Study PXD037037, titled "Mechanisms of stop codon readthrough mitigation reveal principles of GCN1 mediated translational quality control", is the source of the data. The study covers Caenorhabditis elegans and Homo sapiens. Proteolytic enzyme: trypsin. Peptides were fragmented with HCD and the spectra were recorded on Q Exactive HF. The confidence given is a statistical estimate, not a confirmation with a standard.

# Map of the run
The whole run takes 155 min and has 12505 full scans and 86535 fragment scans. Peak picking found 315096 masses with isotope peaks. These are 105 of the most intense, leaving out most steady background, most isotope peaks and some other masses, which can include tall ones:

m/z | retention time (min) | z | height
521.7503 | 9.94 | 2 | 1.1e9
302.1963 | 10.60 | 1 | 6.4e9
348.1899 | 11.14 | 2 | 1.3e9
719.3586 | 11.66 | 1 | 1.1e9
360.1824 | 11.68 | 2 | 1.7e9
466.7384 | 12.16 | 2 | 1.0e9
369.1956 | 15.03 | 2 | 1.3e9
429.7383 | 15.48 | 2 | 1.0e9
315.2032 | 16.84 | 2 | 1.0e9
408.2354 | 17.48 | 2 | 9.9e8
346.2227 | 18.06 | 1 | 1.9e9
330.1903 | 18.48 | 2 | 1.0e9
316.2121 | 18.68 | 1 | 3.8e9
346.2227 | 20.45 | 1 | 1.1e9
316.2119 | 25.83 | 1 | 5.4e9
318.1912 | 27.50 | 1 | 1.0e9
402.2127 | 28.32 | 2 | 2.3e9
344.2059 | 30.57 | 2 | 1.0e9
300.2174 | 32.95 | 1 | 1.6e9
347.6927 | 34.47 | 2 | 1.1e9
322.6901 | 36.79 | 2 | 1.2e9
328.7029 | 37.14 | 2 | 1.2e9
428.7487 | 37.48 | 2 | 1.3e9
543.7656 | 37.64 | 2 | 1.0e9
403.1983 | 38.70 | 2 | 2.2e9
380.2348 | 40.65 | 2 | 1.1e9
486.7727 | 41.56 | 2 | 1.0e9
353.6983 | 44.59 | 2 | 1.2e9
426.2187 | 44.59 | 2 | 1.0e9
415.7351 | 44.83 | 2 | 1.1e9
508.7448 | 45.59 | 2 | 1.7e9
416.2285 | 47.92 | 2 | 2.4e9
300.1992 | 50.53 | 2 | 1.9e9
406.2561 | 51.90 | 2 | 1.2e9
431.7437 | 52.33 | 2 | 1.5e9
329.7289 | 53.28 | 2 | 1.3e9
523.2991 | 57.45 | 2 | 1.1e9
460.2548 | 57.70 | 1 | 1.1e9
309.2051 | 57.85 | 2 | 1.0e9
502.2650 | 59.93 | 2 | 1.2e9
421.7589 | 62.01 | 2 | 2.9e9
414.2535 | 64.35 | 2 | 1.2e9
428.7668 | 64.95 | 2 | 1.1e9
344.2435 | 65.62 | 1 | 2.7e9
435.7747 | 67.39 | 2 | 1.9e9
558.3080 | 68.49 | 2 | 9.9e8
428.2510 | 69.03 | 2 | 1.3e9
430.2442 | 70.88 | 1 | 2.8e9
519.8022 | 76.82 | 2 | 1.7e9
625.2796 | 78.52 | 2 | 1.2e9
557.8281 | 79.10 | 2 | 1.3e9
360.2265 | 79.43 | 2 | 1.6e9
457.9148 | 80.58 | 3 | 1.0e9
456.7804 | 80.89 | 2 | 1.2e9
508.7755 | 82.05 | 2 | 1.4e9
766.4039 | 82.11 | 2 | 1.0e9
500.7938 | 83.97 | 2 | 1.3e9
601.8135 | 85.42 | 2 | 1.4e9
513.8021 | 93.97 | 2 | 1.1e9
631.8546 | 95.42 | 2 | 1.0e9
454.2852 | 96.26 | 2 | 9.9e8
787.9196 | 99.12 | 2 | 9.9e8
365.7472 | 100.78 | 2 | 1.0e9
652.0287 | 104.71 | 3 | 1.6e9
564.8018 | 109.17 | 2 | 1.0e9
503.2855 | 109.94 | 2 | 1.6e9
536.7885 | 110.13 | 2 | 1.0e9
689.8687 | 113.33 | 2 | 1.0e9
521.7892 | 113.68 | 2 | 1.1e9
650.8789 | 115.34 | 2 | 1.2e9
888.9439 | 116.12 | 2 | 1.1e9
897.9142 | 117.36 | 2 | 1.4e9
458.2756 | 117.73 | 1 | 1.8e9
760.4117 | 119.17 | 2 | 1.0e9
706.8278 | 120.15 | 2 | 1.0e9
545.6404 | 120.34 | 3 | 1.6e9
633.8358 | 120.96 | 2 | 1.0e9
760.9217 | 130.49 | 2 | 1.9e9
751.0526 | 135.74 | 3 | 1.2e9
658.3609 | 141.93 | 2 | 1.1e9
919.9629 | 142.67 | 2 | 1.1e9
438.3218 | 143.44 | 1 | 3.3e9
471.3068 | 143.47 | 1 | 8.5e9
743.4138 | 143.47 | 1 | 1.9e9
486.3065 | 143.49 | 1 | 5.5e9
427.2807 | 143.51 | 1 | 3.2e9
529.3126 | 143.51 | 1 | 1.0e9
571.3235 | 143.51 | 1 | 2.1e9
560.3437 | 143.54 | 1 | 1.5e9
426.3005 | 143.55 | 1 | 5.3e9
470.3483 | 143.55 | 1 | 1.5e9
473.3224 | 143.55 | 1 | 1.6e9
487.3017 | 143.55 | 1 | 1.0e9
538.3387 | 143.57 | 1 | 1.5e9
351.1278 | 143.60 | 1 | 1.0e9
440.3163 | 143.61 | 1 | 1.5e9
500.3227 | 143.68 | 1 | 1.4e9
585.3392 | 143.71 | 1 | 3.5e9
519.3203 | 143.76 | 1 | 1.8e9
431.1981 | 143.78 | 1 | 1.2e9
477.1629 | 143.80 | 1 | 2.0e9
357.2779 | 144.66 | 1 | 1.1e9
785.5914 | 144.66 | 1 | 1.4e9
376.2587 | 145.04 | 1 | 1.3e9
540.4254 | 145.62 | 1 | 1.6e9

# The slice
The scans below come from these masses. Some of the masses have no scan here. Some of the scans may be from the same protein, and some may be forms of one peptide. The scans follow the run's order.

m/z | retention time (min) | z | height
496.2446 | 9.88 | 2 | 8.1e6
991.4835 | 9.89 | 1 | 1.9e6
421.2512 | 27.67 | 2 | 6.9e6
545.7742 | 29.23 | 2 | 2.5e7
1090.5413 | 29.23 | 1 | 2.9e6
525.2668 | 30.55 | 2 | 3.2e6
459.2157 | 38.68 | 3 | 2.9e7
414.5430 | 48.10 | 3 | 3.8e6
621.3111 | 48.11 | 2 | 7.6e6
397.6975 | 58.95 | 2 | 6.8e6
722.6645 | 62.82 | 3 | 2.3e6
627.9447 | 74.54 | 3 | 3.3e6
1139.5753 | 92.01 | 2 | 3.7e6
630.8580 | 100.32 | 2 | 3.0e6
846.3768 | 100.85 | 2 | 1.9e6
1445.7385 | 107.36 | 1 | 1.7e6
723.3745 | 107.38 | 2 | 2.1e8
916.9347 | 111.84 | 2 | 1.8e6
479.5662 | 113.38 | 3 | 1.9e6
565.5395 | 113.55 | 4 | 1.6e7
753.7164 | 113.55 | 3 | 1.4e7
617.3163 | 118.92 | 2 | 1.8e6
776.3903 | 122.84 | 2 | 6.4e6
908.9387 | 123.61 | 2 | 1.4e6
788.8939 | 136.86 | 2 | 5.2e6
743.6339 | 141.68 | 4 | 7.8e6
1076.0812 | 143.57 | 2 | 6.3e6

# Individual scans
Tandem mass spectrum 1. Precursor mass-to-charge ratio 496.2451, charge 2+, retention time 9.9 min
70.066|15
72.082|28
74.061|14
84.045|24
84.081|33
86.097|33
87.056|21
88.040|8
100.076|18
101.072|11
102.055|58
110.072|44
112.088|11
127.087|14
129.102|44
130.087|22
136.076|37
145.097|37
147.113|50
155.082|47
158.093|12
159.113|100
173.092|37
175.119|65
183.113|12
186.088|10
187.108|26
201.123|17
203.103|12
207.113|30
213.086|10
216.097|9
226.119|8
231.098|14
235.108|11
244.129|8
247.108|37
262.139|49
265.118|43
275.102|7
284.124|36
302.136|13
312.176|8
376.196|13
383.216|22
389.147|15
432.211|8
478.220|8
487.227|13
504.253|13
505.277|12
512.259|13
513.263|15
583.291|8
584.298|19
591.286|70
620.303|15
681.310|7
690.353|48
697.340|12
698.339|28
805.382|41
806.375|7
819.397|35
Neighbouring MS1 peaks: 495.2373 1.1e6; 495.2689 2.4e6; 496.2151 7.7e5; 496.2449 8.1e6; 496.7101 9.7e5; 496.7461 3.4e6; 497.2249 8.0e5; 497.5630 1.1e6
Leading candidate: ATEVSQNSR - secure, 99%
Protein: Rap-GAP domain-containing protein (hgap-1, V6CLC2)
Fragment annotation:
mz,ion
591.29,y5
175.12,y1
102.06,imm. E
690.35,y6
155.08,b2-H2O
173.09,b2
145.10,a2
284.12,b3-H2O
819.40,y7
72.08,imm. V
84.05,imm. E-H2O
87.06,imm. N
74.06,imm. T
504.25,y4
302.14,b3
376.20,y3
487.23,y4-NH3
158.09,y1-NH3
112.09,imm. R-NH3
101.07,imm. Q

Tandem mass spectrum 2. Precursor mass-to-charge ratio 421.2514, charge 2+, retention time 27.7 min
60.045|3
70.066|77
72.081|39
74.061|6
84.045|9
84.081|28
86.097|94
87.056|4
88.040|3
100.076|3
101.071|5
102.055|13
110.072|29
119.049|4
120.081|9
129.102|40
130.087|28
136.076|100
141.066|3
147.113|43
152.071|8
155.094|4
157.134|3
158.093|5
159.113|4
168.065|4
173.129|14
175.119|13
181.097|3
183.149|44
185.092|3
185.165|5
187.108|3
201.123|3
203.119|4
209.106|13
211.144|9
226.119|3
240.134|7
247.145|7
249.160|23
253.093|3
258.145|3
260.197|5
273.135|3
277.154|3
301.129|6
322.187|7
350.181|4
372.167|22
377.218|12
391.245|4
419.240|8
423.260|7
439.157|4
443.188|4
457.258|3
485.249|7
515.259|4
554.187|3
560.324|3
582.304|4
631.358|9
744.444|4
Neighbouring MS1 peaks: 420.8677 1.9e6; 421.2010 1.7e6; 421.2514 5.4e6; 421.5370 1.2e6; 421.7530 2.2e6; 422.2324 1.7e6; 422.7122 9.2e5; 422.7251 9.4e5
Leading candidate: PIAHYIK - secure, 99%
Protein: Vacuolar protein sorting-associated protein VTA1 homolog (CELE_T23G11.7, O45812)
Fragment annotation:
mz,ion
136.08,imm. Y
86.10,imm. L/I
70.07,imm. P
183.15,a2
147.11,y1
129.10,y1-H2O
110.07,imm. H
84.08,imm. K-NH3
130.09,y1-NH3
249.16,int(YI-CO)
372.17,int(AHY)
631.36,y5
211.14,b2
419.24,b4
322.19,int(IAH)
423.26,y3
485.25,int(IAHY)
301.13,int(HY)
260.20,y2
582.30,b5
744.44,y6
391.25,a4
560.32,y4
277.15,int(YI)
273.14,int(HY-CO)

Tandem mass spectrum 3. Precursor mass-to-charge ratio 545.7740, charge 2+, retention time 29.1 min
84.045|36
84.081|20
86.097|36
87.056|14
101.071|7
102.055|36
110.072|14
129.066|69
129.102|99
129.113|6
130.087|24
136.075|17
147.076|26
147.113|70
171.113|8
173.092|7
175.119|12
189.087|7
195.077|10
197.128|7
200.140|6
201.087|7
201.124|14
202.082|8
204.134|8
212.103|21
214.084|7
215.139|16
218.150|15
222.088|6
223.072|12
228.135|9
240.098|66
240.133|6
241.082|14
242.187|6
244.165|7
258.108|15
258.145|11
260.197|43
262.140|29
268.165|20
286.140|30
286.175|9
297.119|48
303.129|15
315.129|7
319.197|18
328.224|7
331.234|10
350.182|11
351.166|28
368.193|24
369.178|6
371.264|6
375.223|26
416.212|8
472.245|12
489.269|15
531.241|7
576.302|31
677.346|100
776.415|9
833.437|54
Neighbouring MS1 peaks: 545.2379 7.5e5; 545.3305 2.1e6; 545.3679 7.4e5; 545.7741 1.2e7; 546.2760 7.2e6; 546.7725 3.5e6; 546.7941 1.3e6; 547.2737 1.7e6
Leading candidate: EQGVTSNLDK - secure, 99%
Protein: Obg-like ATPase 1 (ola-1, P91917)
Fragment annotation:
mz,ion
677.35,y6
129.10,y1-H2O
147.11,y1
240.10,b2-H2O
833.44,y8
297.12,b3-H2O
86.10,imm. L/I
84.05,imm. E-H2O
102.06,a1
576.30,y5
262.14,y2
375.22,y3
130.09,y1-NH3
84.08,imm. K-NH3
303.13,int(TSN)
489.27,y4
258.11,b2
201.12,int(VT)
241.08,b2-NH3
87.06,imm. N
472.25,y4-NH3
258.15,int(GVT)
228.14,int(NL)
776.42,y7
416.21,int(TSNL)
202.08,int(SN)
189.09,int(TS)
315.13,b3
101.07,imm. Q
240.13,int(GVT-H2O)
200.14,int(NL-CO)

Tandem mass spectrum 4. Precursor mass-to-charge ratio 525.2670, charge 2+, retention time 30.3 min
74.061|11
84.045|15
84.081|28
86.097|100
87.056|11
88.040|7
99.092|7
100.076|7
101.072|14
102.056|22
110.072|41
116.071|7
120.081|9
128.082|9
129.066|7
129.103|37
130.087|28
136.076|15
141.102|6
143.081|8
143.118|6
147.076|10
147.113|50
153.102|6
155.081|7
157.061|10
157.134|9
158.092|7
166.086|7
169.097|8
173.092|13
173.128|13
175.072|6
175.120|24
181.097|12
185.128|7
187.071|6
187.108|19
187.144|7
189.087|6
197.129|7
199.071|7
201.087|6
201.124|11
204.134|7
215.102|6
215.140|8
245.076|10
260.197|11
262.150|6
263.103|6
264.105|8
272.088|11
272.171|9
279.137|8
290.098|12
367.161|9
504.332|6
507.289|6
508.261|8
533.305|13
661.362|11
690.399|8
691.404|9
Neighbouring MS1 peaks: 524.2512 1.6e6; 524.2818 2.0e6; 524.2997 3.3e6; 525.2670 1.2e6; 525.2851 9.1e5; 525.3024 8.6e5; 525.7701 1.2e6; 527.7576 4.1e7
Leading candidate: SSDVQASISR - secure, 99%
Protein: Rap-GAP domain-containing protein (hgap-1, V6CLC2)
Fragment annotation:
mz,ion
86.10,imm. L/I
175.12,y1
84.05,imm. Q-NH3
101.07,imm. Q
533.31,y5
290.10,b3
272.09,b3-H2O
661.36,y6
147.08,a2
157.06,b2-H2O
88.04,imm. D
158.09,y1-NH3
175.07,b2
262.15,y2

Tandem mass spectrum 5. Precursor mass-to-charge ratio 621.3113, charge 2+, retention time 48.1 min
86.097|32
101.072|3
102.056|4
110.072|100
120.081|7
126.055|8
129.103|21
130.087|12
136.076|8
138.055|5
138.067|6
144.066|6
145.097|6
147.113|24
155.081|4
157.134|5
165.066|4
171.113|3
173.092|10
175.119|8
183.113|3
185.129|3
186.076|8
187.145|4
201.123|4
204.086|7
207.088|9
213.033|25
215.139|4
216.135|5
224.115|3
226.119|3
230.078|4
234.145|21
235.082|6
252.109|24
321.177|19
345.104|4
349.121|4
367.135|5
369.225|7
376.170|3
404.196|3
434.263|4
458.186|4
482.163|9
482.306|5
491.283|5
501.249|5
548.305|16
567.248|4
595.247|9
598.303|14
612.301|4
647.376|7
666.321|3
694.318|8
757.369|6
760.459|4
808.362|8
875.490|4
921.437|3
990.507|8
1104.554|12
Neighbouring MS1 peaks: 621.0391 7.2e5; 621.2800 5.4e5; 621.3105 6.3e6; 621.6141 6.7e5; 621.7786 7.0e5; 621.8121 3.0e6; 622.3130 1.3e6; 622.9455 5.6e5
Leading candidate: HNDDLVGGLSSK - secure, 99%
Protein: BET1 homolog (nbet-1, G5EEU1)
Fragment annotation:
mz,ion
110.07,imm. H
86.10,imm. L/I
252.11,b2
147.11,y1
129.10,y1-H2O
234.15,y2
321.18,y3
548.31,y6
1104.55,y11
130.09,y1-NH3
595.25,b5
482.16,b4
990.51,y10
808.36,b8
694.32,b6
647.38,y7
235.08,b2-NH3
216.14,y2-H2O
491.28,y5
367.14,b3
760.46,y8
612.30,precursor-H2O++
201.12,int(LS)
458.19,int(NDDL)
345.10,int(NDD)
875.49,y9
434.26,y4
349.12,b3-H2O
230.08,int(ND)
171.11,int(GL)
376.17,b7++
666.32,a6
921.44,b9
224.12,a2
183.11,int(LS-H2O)

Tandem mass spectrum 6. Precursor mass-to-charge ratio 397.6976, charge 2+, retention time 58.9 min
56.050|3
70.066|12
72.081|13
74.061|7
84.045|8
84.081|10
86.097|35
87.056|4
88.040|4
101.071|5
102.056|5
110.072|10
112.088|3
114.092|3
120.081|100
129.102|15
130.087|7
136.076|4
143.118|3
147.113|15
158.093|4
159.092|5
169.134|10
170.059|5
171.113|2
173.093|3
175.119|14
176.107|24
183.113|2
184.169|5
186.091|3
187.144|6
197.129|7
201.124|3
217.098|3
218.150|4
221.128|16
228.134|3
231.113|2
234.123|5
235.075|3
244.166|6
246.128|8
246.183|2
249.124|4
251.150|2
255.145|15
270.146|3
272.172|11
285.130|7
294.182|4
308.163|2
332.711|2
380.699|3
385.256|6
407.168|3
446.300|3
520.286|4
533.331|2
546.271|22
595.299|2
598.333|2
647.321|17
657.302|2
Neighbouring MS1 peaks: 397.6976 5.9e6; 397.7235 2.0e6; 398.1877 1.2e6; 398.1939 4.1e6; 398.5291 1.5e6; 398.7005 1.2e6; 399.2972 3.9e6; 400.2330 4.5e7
Leading candidate: no peptide assigned

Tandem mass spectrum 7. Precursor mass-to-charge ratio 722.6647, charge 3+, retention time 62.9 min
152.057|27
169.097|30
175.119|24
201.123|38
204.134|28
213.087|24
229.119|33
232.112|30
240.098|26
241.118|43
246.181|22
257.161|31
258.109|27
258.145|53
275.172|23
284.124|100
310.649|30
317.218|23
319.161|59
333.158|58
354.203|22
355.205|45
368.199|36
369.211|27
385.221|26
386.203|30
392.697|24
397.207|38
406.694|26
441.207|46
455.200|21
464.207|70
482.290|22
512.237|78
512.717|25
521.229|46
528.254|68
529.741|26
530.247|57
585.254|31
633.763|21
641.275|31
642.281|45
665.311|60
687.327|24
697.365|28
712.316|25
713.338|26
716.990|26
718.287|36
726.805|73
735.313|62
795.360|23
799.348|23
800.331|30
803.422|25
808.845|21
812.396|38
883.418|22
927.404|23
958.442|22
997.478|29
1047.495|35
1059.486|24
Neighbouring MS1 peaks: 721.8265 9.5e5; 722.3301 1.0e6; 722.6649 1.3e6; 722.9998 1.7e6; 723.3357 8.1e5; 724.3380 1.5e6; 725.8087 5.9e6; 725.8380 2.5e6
Leading candidate: QRQDHFDNQNADFFQQK - secure, 98%
Protein: Peptidase S28 (pcp-3, O02252)
Fragment annotation:
mz,ion
726.81,b12-NH3++
464.21,b7++
528.25,b4
735.31,b12++
665.31,b5
333.16,b5++
258.15,y2-NH3
521.23,b8++
642.28,b10++
812.40,y6
257.16,y2-H2O
585.25,b9++
800.33,b13-NH3++
386.20,y3-NH3
997.48,y8
697.37,y5
385.22,y3-H2O
406.69,b6++
716.99,precursor-NH3+++
512.72,b8-NH3++
927.40,b7
275.17,y2
795.36,b6-NH3
883.42,y7
455.20,b7-H2O++
633.76,b10-NH3++
808.85,b13++

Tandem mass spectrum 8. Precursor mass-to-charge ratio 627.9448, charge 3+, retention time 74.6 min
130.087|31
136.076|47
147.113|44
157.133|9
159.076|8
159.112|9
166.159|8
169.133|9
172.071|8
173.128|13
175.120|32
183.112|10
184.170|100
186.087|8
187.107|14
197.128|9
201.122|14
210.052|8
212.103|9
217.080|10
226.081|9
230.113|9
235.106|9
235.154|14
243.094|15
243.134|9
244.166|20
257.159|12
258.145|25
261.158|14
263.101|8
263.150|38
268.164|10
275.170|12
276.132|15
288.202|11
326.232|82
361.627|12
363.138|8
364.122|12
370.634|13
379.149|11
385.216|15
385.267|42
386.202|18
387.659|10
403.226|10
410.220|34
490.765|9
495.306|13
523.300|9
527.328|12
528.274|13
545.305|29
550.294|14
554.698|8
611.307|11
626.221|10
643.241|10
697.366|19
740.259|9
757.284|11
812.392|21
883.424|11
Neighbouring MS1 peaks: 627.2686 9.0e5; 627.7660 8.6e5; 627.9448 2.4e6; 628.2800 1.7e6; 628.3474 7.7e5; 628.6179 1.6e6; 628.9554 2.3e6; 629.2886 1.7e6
Relative to scan 7, the neutral mass is about 284.16 Da lighter. The peaks in common include that scan's y2, y5, y6 and y7. Shifted by that mass, divided by the ion's charge: that scan's b7 to 643.24 (b5 here), b8++ to 379.15 (b6++ here).
Leading candidate: QDHFDNQNADFFQQK - secure, 99%
Protein: Peptidase S28 (pcp-3, O02252)
Fragment annotation:
mz,ion
147.11,y1
130.09,y1-NH3
258.15,y2-NH3
812.39,y6
697.37,y5
386.20,y3-NH3
385.22,y3-H2O
550.29,y4
370.63,b6-NH3++
257.16,y2-H2O
275.17,y2
364.12,b3-NH3
757.28,b6
379.15,b6++
883.42,y7
403.23,y3
626.22,b5-NH3
643.24,b5
740.26,b6-NH3
226.08,b2-H2O
363.14,b3-H2O

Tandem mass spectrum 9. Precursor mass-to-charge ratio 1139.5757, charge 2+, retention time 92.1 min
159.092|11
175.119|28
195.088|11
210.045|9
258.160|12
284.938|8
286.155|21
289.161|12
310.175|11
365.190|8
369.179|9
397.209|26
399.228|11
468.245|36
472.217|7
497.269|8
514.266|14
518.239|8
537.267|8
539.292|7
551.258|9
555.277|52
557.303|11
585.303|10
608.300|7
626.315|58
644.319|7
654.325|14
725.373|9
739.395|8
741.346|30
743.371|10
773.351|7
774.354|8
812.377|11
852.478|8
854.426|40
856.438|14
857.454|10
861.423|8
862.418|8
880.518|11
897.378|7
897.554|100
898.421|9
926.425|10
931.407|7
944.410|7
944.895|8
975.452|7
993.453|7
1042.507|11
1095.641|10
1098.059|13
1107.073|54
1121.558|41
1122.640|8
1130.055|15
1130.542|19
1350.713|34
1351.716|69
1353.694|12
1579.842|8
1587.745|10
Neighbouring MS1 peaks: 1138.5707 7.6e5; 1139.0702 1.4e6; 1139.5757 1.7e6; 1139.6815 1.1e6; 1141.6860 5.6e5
Leading candidate: HGGLGEM[+15.9949]NIPVLADTNHQISR as its M+3 isotope - uncertain, 45%; else HGGLGEM[+15.9949]NIPVLADTN[+0.9840]HQISR as its M+2 isotope - outside chance, 10%
Protein: Peroxiredoxin prdx-2 (prdx-2, A0A0K3AUJ9), if the peptide is right
Fragment annotation for the first candidate:
mz,ion
1351.72,y12 isotope
854.43,y15-NH3++
1350.71,y12
175.12,y1
195.09,b2
1042.51,b20-NH3++
551.26,b6
861.42,b9-CH4SO
365.19,b4

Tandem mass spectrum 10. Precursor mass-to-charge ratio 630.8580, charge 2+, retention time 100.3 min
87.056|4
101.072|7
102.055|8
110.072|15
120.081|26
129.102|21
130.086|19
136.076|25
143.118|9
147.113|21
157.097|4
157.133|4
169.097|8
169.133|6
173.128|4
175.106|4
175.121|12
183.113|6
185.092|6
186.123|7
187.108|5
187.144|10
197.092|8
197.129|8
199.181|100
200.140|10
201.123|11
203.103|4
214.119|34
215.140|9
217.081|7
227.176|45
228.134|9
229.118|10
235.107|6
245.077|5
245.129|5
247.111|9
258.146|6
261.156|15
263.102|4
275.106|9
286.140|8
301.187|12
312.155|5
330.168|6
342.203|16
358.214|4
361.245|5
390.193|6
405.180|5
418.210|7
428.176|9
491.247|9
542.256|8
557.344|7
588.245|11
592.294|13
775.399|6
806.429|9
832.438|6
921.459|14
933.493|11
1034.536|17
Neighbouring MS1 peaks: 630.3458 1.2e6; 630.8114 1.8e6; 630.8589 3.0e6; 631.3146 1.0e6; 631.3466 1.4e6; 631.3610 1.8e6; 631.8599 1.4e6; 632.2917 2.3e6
Leading candidate: ILLDTLTTNEK - secure, 99%
Protein: Rap-GAP domain-containing protein (hgap-1, V6CLC2)
Fragment annotation:
mz,ion
199.18,a2
227.18,b2
129.10,y1-H2O
147.11,y1
130.09,y1-NH3
1034.54,y9
342.20,int(LLD)
921.46,y8
592.29,y5
806.43,y7
491.25,y4
102.06,imm. E
258.15,y2-H2O
330.17,int(LDT)
312.16,int(LDT-H2O)
87.06,imm. N

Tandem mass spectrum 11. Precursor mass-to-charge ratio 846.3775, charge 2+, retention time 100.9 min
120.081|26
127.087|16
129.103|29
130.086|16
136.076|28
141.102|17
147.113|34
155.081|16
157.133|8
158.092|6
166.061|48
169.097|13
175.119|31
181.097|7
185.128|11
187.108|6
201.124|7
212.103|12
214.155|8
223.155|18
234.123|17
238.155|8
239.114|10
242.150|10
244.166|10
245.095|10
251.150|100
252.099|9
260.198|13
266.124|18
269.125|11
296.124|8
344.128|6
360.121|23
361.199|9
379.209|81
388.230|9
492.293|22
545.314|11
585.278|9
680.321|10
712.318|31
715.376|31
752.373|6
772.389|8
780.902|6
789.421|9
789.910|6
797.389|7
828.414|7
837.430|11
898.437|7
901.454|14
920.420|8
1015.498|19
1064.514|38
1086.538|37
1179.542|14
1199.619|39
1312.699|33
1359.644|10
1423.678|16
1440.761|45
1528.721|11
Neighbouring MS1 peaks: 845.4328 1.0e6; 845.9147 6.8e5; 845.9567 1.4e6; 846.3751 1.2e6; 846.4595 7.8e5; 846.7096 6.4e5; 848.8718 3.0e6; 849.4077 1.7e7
Leading candidate: GPNPM[+15.9949]DPSQMTEMLK - secure, 99%
Protein: ER membrane protein complex subunit 3 (emc-3, Q9U1X6)
Fragment annotation:
mz,ion
1064.51,y9
147.11,y1
712.32,y12++
129.10,y1-H2O
127.09,a2
155.08,b2
130.09,y1-NH3
1179.54,y10
260.20,y2
269.13,b3
680.32,y12-CH4SO++
252.10,b3-NH3
752.37,y6

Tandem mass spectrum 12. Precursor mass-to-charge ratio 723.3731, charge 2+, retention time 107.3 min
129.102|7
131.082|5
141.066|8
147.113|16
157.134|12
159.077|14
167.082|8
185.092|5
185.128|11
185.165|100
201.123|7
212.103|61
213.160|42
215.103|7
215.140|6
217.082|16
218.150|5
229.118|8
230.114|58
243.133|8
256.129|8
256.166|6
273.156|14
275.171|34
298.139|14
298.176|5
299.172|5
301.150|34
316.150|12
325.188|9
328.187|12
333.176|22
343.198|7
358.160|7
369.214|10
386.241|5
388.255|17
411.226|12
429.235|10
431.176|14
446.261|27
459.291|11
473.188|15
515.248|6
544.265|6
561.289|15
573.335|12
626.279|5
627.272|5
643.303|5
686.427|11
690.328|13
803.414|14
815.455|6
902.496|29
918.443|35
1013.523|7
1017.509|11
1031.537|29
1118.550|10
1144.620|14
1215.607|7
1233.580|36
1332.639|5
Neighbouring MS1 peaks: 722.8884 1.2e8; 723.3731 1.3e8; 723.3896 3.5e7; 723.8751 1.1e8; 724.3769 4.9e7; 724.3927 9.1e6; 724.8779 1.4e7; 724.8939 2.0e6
Leading candidate: IVDTVDIEDIGEK - secure, 99%
Protein: Kinesin like protein (klp-17, Q9NL51)
Fragment annotation:
mz,ion
185.17,a2
213.16,b2
1233.58,y11
918.44,y8
446.26,y4
333.18,y3
147.11,y1
217.08,int(DT)
473.19,int(DIED)
561.29,y5
431.18,int(DTVD)
803.41,y7
690.33,y6
411.23,b4-H2O
328.19,b3
316.15,y3-NH3
1017.51,y9
1118.55,y10
429.24,b4
243.13,int(IE)
229.12,int(DI)
129.10,y1-H2O
358.16,int(DIE)
201.12,int(TV)
215.10,int(VD)
544.27,y5-NH3
215.14,int(IE-CO)
1332.64,y12
Probably co-isolated: ASAALESELNAIGAK, 2+, precursor 722.89. Ions: b2 159.08, y2 218.15, b3 230.11, y3 275.17, b4 301.15, y4 388.26, y5 459.29, y6 573.34, y9 902.50, y10 1031.54, y11 1144.62

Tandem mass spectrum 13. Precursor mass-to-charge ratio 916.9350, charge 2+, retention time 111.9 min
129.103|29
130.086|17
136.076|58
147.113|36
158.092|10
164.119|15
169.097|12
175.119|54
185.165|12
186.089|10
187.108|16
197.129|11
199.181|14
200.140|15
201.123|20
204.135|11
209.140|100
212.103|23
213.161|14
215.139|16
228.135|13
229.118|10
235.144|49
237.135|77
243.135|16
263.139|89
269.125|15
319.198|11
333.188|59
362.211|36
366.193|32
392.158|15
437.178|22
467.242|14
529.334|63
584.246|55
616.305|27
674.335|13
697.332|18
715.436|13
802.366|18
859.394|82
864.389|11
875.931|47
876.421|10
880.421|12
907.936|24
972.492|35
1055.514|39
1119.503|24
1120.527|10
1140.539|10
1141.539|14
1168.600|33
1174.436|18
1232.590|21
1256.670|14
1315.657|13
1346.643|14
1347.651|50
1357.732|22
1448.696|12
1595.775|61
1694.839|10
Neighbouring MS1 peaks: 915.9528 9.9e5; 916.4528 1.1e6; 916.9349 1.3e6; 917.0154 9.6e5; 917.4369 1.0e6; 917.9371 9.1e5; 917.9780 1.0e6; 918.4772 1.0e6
Leading candidate: QGGPNFLM[+15.9949]IGGEGPESAR - secure, 99%
Protein: Peptidase S28 (pcp-3, O02252)
Fragment annotation:
mz,ion
859.39,y9
333.19,y3
584.25,b6-NH3
175.12,y1
1055.51,y11-CH4SO
972.49,y10
1168.60,y12-CH4SO
616.31,y6
907.94,precursor-H2O++
1119.50,y11
212.10,int(GGP)
437.18,b5-NH3
1232.59,y12
802.37,y8
697.33,b7-NH3
269.13,int(GPN)
1315.66,y13-CH4SO
228.14,int(IGG)
158.09,a2
186.09,b2

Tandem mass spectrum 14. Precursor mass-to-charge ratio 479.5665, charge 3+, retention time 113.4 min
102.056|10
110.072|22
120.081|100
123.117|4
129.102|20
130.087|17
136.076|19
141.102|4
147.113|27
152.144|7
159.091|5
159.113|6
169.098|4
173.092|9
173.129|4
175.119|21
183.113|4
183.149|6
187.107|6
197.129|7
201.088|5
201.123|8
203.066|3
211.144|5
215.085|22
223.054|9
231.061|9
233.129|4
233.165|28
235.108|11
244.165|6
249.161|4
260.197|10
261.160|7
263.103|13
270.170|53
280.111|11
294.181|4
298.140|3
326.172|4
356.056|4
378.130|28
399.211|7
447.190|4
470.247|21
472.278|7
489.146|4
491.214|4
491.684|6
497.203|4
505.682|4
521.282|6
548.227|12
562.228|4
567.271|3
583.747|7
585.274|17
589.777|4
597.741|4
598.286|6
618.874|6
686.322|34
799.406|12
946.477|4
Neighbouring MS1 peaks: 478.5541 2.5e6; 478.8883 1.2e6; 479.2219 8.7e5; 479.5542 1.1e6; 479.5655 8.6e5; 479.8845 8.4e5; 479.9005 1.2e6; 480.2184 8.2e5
Leading candidate: IFDDFLTDASHR - secure, 99%
Protein: PRORP domain-containing protein (coa-6, Q23317)
Fragment annotation:
mz,ion
120.08,imm. F
686.32,y6
233.17,a2
378.13,int(FDD)
110.07,imm. H
470.25,y4
175.12,y1
585.27,y5
799.41,y7
261.16,b2
399.21,y3
491.21,b4
946.48,y8

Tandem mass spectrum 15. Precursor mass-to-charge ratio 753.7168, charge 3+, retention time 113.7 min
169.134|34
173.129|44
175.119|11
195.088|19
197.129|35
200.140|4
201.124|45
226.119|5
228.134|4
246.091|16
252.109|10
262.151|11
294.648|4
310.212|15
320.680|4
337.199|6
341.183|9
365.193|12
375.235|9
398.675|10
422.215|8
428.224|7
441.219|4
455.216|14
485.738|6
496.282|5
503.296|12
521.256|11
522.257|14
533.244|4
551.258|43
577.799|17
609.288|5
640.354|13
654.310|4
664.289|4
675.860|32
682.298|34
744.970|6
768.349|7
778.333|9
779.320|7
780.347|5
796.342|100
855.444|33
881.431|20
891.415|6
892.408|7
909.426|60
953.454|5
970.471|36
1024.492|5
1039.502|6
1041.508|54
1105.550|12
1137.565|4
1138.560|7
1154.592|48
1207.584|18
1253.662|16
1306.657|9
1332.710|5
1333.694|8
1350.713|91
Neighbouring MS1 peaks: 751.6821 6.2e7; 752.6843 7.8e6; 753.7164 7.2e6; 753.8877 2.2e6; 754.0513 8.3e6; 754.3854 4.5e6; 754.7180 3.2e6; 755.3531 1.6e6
Leading candidate: HGGLGEMNIPVLADTNHQISR - secure, 99%
Protein: Peroxiredoxin prdx-2 (prdx-2, A0A0K3AUJ9)
Fragment annotation:
mz,ion
796.34,b8
1350.71,y12
909.43,b9
1041.51,y9
1154.59,y10
201.12,int(IS)
173.13,int(IS-CO)
551.26,b6
970.47,y8
197.13,int(PV)
169.13,int(PV-CO)
682.30,b7
855.44,y7
675.86,y12++
881.43,a9
195.09,b2
577.80,y10++
1253.66,y11
246.09,int(MN)
310.21,int(IPV)
455.22,b9++
640.35,y5
503.30,y4
365.19,b4
1105.55,b11
262.15,y2
521.26,y9++
175.12,y1
252.11,b3
398.68,b8++
778.33,b8-H2O
375.24,y3
422.22,b5
1333.69,y12-NH3
428.22,y7++
779.32,b8-NH3
768.35,a8
485.74,y8++
337.20,a4
891.42,b9-H2O
1332.71,y12-H2O
1137.57,y10-NH3
200.14,int(NI-CO)
228.13,int(NI)
320.68,y5++
533.24,b6-H2O
664.29,b7-H2O

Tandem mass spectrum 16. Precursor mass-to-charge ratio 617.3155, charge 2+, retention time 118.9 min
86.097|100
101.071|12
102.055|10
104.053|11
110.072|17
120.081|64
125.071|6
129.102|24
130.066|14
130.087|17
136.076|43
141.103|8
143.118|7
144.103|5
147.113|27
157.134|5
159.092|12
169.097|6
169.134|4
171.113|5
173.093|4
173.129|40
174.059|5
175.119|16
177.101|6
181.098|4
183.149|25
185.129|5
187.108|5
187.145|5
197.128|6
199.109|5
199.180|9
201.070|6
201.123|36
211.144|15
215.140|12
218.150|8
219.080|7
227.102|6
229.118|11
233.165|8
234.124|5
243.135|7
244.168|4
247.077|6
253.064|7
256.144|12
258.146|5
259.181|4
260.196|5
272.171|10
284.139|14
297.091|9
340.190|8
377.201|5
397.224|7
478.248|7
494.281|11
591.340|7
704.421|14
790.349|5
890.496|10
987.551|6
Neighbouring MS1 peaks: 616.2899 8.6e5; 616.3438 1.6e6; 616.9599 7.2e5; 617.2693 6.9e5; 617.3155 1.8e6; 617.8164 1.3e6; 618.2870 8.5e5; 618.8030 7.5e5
Leading candidate: MDPWLLTTEK - secure, 99%
Protein: Phospholipid/glycerol acyltransferase domain-containing protein (acl-8, O16526)
Fragment annotation:
mz,ion
86.10,imm. L/I
147.11,y1
129.10,y1-H2O
130.09,y1-NH3
704.42,y6
159.09,imm. W
104.05,imm. M
494.28,y8++
102.06,imm. E
890.50,y7
591.34,y5
397.22,int(PWL)
219.08,a2
478.25,y4
247.08,b2
987.55,y8
258.15,y2-H2O
377.20,y3

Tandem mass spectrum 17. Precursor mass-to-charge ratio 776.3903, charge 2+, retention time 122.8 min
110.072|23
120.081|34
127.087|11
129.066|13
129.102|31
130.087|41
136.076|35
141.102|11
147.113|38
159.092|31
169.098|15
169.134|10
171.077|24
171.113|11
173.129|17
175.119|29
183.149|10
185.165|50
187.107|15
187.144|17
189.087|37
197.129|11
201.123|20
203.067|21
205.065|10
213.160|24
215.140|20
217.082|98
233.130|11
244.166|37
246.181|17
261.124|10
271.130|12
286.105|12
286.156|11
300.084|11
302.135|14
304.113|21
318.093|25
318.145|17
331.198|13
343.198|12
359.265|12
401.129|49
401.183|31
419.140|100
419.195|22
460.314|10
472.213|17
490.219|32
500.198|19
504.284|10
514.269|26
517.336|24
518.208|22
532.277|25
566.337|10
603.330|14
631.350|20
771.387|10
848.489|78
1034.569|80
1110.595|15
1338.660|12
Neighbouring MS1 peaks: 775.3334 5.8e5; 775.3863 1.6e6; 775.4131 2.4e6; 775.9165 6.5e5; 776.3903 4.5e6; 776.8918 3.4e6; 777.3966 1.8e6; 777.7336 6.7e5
Leading candidate: TDSDVWAPYGTIVK - secure, 99%
Protein: Alpha-(1,3)-fucosyltransferase fut-6 (fut-6, G5EEE1)
Fragment annotation:
mz,ion
419.14,b4
217.08,b2
1034.57,y9
848.49,y8
185.17,int(IV-CO)
401.13,b4-H2O
130.09,y1-NH3
147.11,y1
189.09,a2
136.08,imm. Y
490.22,a5
129.10,y1-H2O
159.09,imm. W
401.18,int(DVW)
532.28,int(PYGTI)
318.09,int(DSD)
213.16,int(IV)
517.34,y5
518.21,b5
419.20,int(PYGT)
203.07,int(DS)
304.11,b3
215.14,int(TI)
631.35,int(PYGTIV)
500.20,b5-H2O
318.15,int(PYG)
246.18,y2
187.14,int(TI-CO)
169.10,int(AP)
302.14,int(SDV)
359.27,y3
286.11,b3-H2O
233.13,int(PY-CO)
197.13,int(TI-H2O)
300.08,int(DSD-H2O)
141.10,int(AP-CO)
286.16,int(VW)
261.12,int(PY)
460.31,y4

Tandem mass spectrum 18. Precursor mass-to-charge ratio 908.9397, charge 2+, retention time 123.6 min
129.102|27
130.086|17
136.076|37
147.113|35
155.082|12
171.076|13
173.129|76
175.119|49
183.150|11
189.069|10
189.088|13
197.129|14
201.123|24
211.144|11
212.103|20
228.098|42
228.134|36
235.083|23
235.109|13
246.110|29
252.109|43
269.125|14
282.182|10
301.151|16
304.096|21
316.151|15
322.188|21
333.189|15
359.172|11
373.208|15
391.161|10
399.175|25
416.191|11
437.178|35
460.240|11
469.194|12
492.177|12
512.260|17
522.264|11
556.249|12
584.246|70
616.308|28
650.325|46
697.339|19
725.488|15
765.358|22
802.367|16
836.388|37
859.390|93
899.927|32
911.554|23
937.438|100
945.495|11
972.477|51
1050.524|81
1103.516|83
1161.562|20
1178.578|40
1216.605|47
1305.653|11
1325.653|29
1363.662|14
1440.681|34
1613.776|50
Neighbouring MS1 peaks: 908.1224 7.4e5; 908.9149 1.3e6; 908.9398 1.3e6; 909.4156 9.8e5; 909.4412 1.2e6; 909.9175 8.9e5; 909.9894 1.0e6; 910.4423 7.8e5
Relative to scan 13, this peptide measures about 15.99 Da lighter. Recurring here: scan 13's y1, y3, y6, y8, y9 and y10. Moved by the same mass: that scan's y11 to 1103.52, y12 to 1216.61.
Leading candidate: QGGPNFLMIGGEGPESAR - secure, 99%
Protein: Peptidase S28 (pcp-3, O02252)
Fragment annotation:
mz,ion
859.39,y9
1103.52,y11
584.25,b6-NH3
972.48,y10
1613.78,y16-H2O
175.12,y1
1216.61,y12
836.39,y17-NH3++
228.13,int(IGG)
437.18,b5-NH3
899.93,precursor-H2O++
616.31,y6
212.10,int(GGP)
697.34,b7-NH3
802.37,y8
333.19,y3
269.13,int(GPN)
1363.66,y13
359.17,int(PNF)
416.19,int(GPNF)

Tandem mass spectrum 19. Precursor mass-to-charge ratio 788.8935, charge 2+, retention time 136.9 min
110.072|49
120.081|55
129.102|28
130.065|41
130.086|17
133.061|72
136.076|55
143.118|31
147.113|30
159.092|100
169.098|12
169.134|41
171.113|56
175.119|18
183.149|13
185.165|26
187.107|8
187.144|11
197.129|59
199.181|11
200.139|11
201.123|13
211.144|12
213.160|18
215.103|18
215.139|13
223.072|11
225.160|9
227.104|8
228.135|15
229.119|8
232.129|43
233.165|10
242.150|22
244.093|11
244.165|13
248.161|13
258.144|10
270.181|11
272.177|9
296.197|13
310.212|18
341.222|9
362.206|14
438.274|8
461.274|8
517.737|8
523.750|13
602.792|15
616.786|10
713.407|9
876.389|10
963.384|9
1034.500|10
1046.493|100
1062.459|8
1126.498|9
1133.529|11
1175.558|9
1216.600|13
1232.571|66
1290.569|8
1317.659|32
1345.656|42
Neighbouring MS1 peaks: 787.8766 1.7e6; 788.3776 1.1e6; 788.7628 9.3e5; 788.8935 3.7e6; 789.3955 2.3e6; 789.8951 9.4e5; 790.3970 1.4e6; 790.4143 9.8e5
Leading candidate: VAVQDDRFDWLVN - secure, 98%
Protein: Obg-like ATPase 1 (ola-1, P91917)
Fragment annotation:
mz,ion
159.09,imm. W
1046.49,b9
133.06,y1
1232.57,b10
171.11,b2
120.08,imm. F
232.13,y2
1345.66,b11
1317.66,a11
143.12,a2
185.17,int(LV-CO)
213.16,int(LV)
215.10,y2-NH3
228.14,int(VQ)
523.75,b9++
270.18,b3
200.14,int(VQ-CO)
244.09,int(QD)
616.79,b10++
1290.57,y10-NH3

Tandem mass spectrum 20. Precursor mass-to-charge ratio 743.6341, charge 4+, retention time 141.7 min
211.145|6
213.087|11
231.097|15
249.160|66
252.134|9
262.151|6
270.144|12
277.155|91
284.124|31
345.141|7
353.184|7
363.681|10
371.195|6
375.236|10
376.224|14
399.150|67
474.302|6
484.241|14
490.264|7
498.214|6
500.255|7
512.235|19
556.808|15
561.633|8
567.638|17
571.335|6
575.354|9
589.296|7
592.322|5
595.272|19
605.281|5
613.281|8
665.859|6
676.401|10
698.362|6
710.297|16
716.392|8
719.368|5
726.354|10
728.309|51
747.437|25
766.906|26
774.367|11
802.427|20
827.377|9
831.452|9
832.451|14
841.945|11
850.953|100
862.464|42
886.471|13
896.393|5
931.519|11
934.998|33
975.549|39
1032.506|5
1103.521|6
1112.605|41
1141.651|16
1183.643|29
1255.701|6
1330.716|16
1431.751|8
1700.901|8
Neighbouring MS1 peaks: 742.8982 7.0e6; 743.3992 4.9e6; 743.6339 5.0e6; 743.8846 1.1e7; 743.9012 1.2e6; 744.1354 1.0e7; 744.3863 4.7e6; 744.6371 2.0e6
Leading candidate: no reliable match

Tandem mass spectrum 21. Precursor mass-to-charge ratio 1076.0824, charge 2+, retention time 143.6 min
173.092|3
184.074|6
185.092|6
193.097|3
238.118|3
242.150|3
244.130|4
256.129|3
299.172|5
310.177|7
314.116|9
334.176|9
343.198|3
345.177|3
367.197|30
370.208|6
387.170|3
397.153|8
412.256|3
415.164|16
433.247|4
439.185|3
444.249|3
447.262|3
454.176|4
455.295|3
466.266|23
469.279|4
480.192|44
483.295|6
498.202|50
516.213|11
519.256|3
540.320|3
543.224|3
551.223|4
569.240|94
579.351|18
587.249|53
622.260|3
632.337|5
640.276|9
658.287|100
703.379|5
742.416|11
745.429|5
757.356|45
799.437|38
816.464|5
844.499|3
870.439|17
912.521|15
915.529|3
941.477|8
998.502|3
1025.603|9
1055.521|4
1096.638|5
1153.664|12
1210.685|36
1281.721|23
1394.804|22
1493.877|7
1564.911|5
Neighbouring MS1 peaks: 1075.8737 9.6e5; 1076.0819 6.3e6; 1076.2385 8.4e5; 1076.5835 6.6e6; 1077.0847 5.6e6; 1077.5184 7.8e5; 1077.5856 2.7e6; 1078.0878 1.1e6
Leading candidate: C[+39.9949]VATTAAVLAGGALIGYLVGYK - favoured, 70%
Protein: Kinesin like protein (klp-17, Q9NL51), if the peptide is right
Fragment annotation:
mz,ion
658.29,b7
569.24,b6-H2O
587.25,b6
498.20,b5-H2O
757.36,b8
799.44,y7
1210.69,y12
367.20,y3
1281.72,y13
466.27,y4
1394.80,y14
579.35,y5
870.44,b9
415.16,b4
912.52,y8
1153.66,y11
516.21,b5
742.42,y6
1025.60,y9
334.18,int(IGY)
314.12,b3
640.28,b7-H2O
397.15,b4-H2O
941.48,b10
1493.88,y15
310.18,y2
1096.64,y10
299.17,int(LAGG)
1564.91,y16
244.13,int(TAA)
1055.52,b12
433.25,int(GYLV)
242.15,int(AAV)
447.26,int(LIGY)
345.18,int(ATTA)
998.50,b11
387.17,a4
343.20,int(TAAV)
173.09,int(AT)

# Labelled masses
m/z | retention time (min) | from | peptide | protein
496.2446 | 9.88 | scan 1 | ATEVSQNSR | hgap-1
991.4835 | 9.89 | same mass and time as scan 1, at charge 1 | ATEVSQNSR | hgap-1
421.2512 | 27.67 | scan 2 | PIAHYIK | Vacuolar protein sorting-associated protein VTA1 homolog (O45812)
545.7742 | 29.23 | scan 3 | EQGVTSNLDK | ola-1
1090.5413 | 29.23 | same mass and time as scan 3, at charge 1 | EQGVTSNLDK | ola-1
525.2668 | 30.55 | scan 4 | SSDVQASISR | hgap-1
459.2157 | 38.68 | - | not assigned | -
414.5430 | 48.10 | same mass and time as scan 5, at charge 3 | HNDDLVGGLSSK | nbet-1
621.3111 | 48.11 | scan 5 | HNDDLVGGLSSK | nbet-1
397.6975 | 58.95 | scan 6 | not assigned | -
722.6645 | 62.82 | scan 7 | QRQDHFDNQNADFFQQK | pcp-3
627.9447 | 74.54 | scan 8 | QDHFDNQNADFFQQK | pcp-3
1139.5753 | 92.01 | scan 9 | HGGLGEM[+15.9949]NIPVLADTNHQISR as its M+3 isotope (only a guess) | prdx-2, if the peptide is right
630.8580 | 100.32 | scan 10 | ILLDTLTTNEK | hgap-1
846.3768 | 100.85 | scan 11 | GPNPM[+15.9949]DPSQMTEMLK | emc-3
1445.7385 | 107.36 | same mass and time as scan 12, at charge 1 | IVDTVDIEDIGEK | klp-17
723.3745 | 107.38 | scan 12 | IVDTVDIEDIGEK | klp-17
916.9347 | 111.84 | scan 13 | QGGPNFLM[+15.9949]IGGEGPESAR | pcp-3
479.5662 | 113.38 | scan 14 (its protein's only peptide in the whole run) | IFDDFLTDASHR | coa-6 (rests on one peptide)
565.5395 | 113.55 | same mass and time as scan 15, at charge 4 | HGGLGEMNIPVLADTNHQISR | prdx-2
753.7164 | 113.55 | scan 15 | HGGLGEMNIPVLADTNHQISR | prdx-2
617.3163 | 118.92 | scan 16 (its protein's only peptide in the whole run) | MDPWLLTTEK | acl-8 (rests on one peptide)
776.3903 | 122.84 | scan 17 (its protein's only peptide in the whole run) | TDSDVWAPYGTIVK | fut-6 (rests on one peptide)
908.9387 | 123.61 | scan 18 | QGGPNFLMIGGEGPESAR | pcp-3
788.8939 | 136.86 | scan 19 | VAVQDDRFDWLVN | ola-1
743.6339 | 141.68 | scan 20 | not assigned | -
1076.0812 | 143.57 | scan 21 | C[+39.9949]VATTAAVLAGGALIGYLVGYK (uncertain) | klp-17, if the peptide is right

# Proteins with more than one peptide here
- Scans 1, 4 and 10: 3 peptides of Rap-GAP domain-containing protein (hgap-1, V6CLC2). These scans cover residues 8-17, 34-44 and 543-551 of its 1306 residues.
- Scans 3 and 19: 2 peptides of Obg-like ATPase 1 (ola-1, P91917). These scans cover residues 63-75 and 282-291 of its 395 residues.
- Scans 7, 8, 13 and 18: 3 peptides of Peptidase S28 (pcp-3, O02252). These scans cover residues 583-599 and 609-626 of its 1080 residues.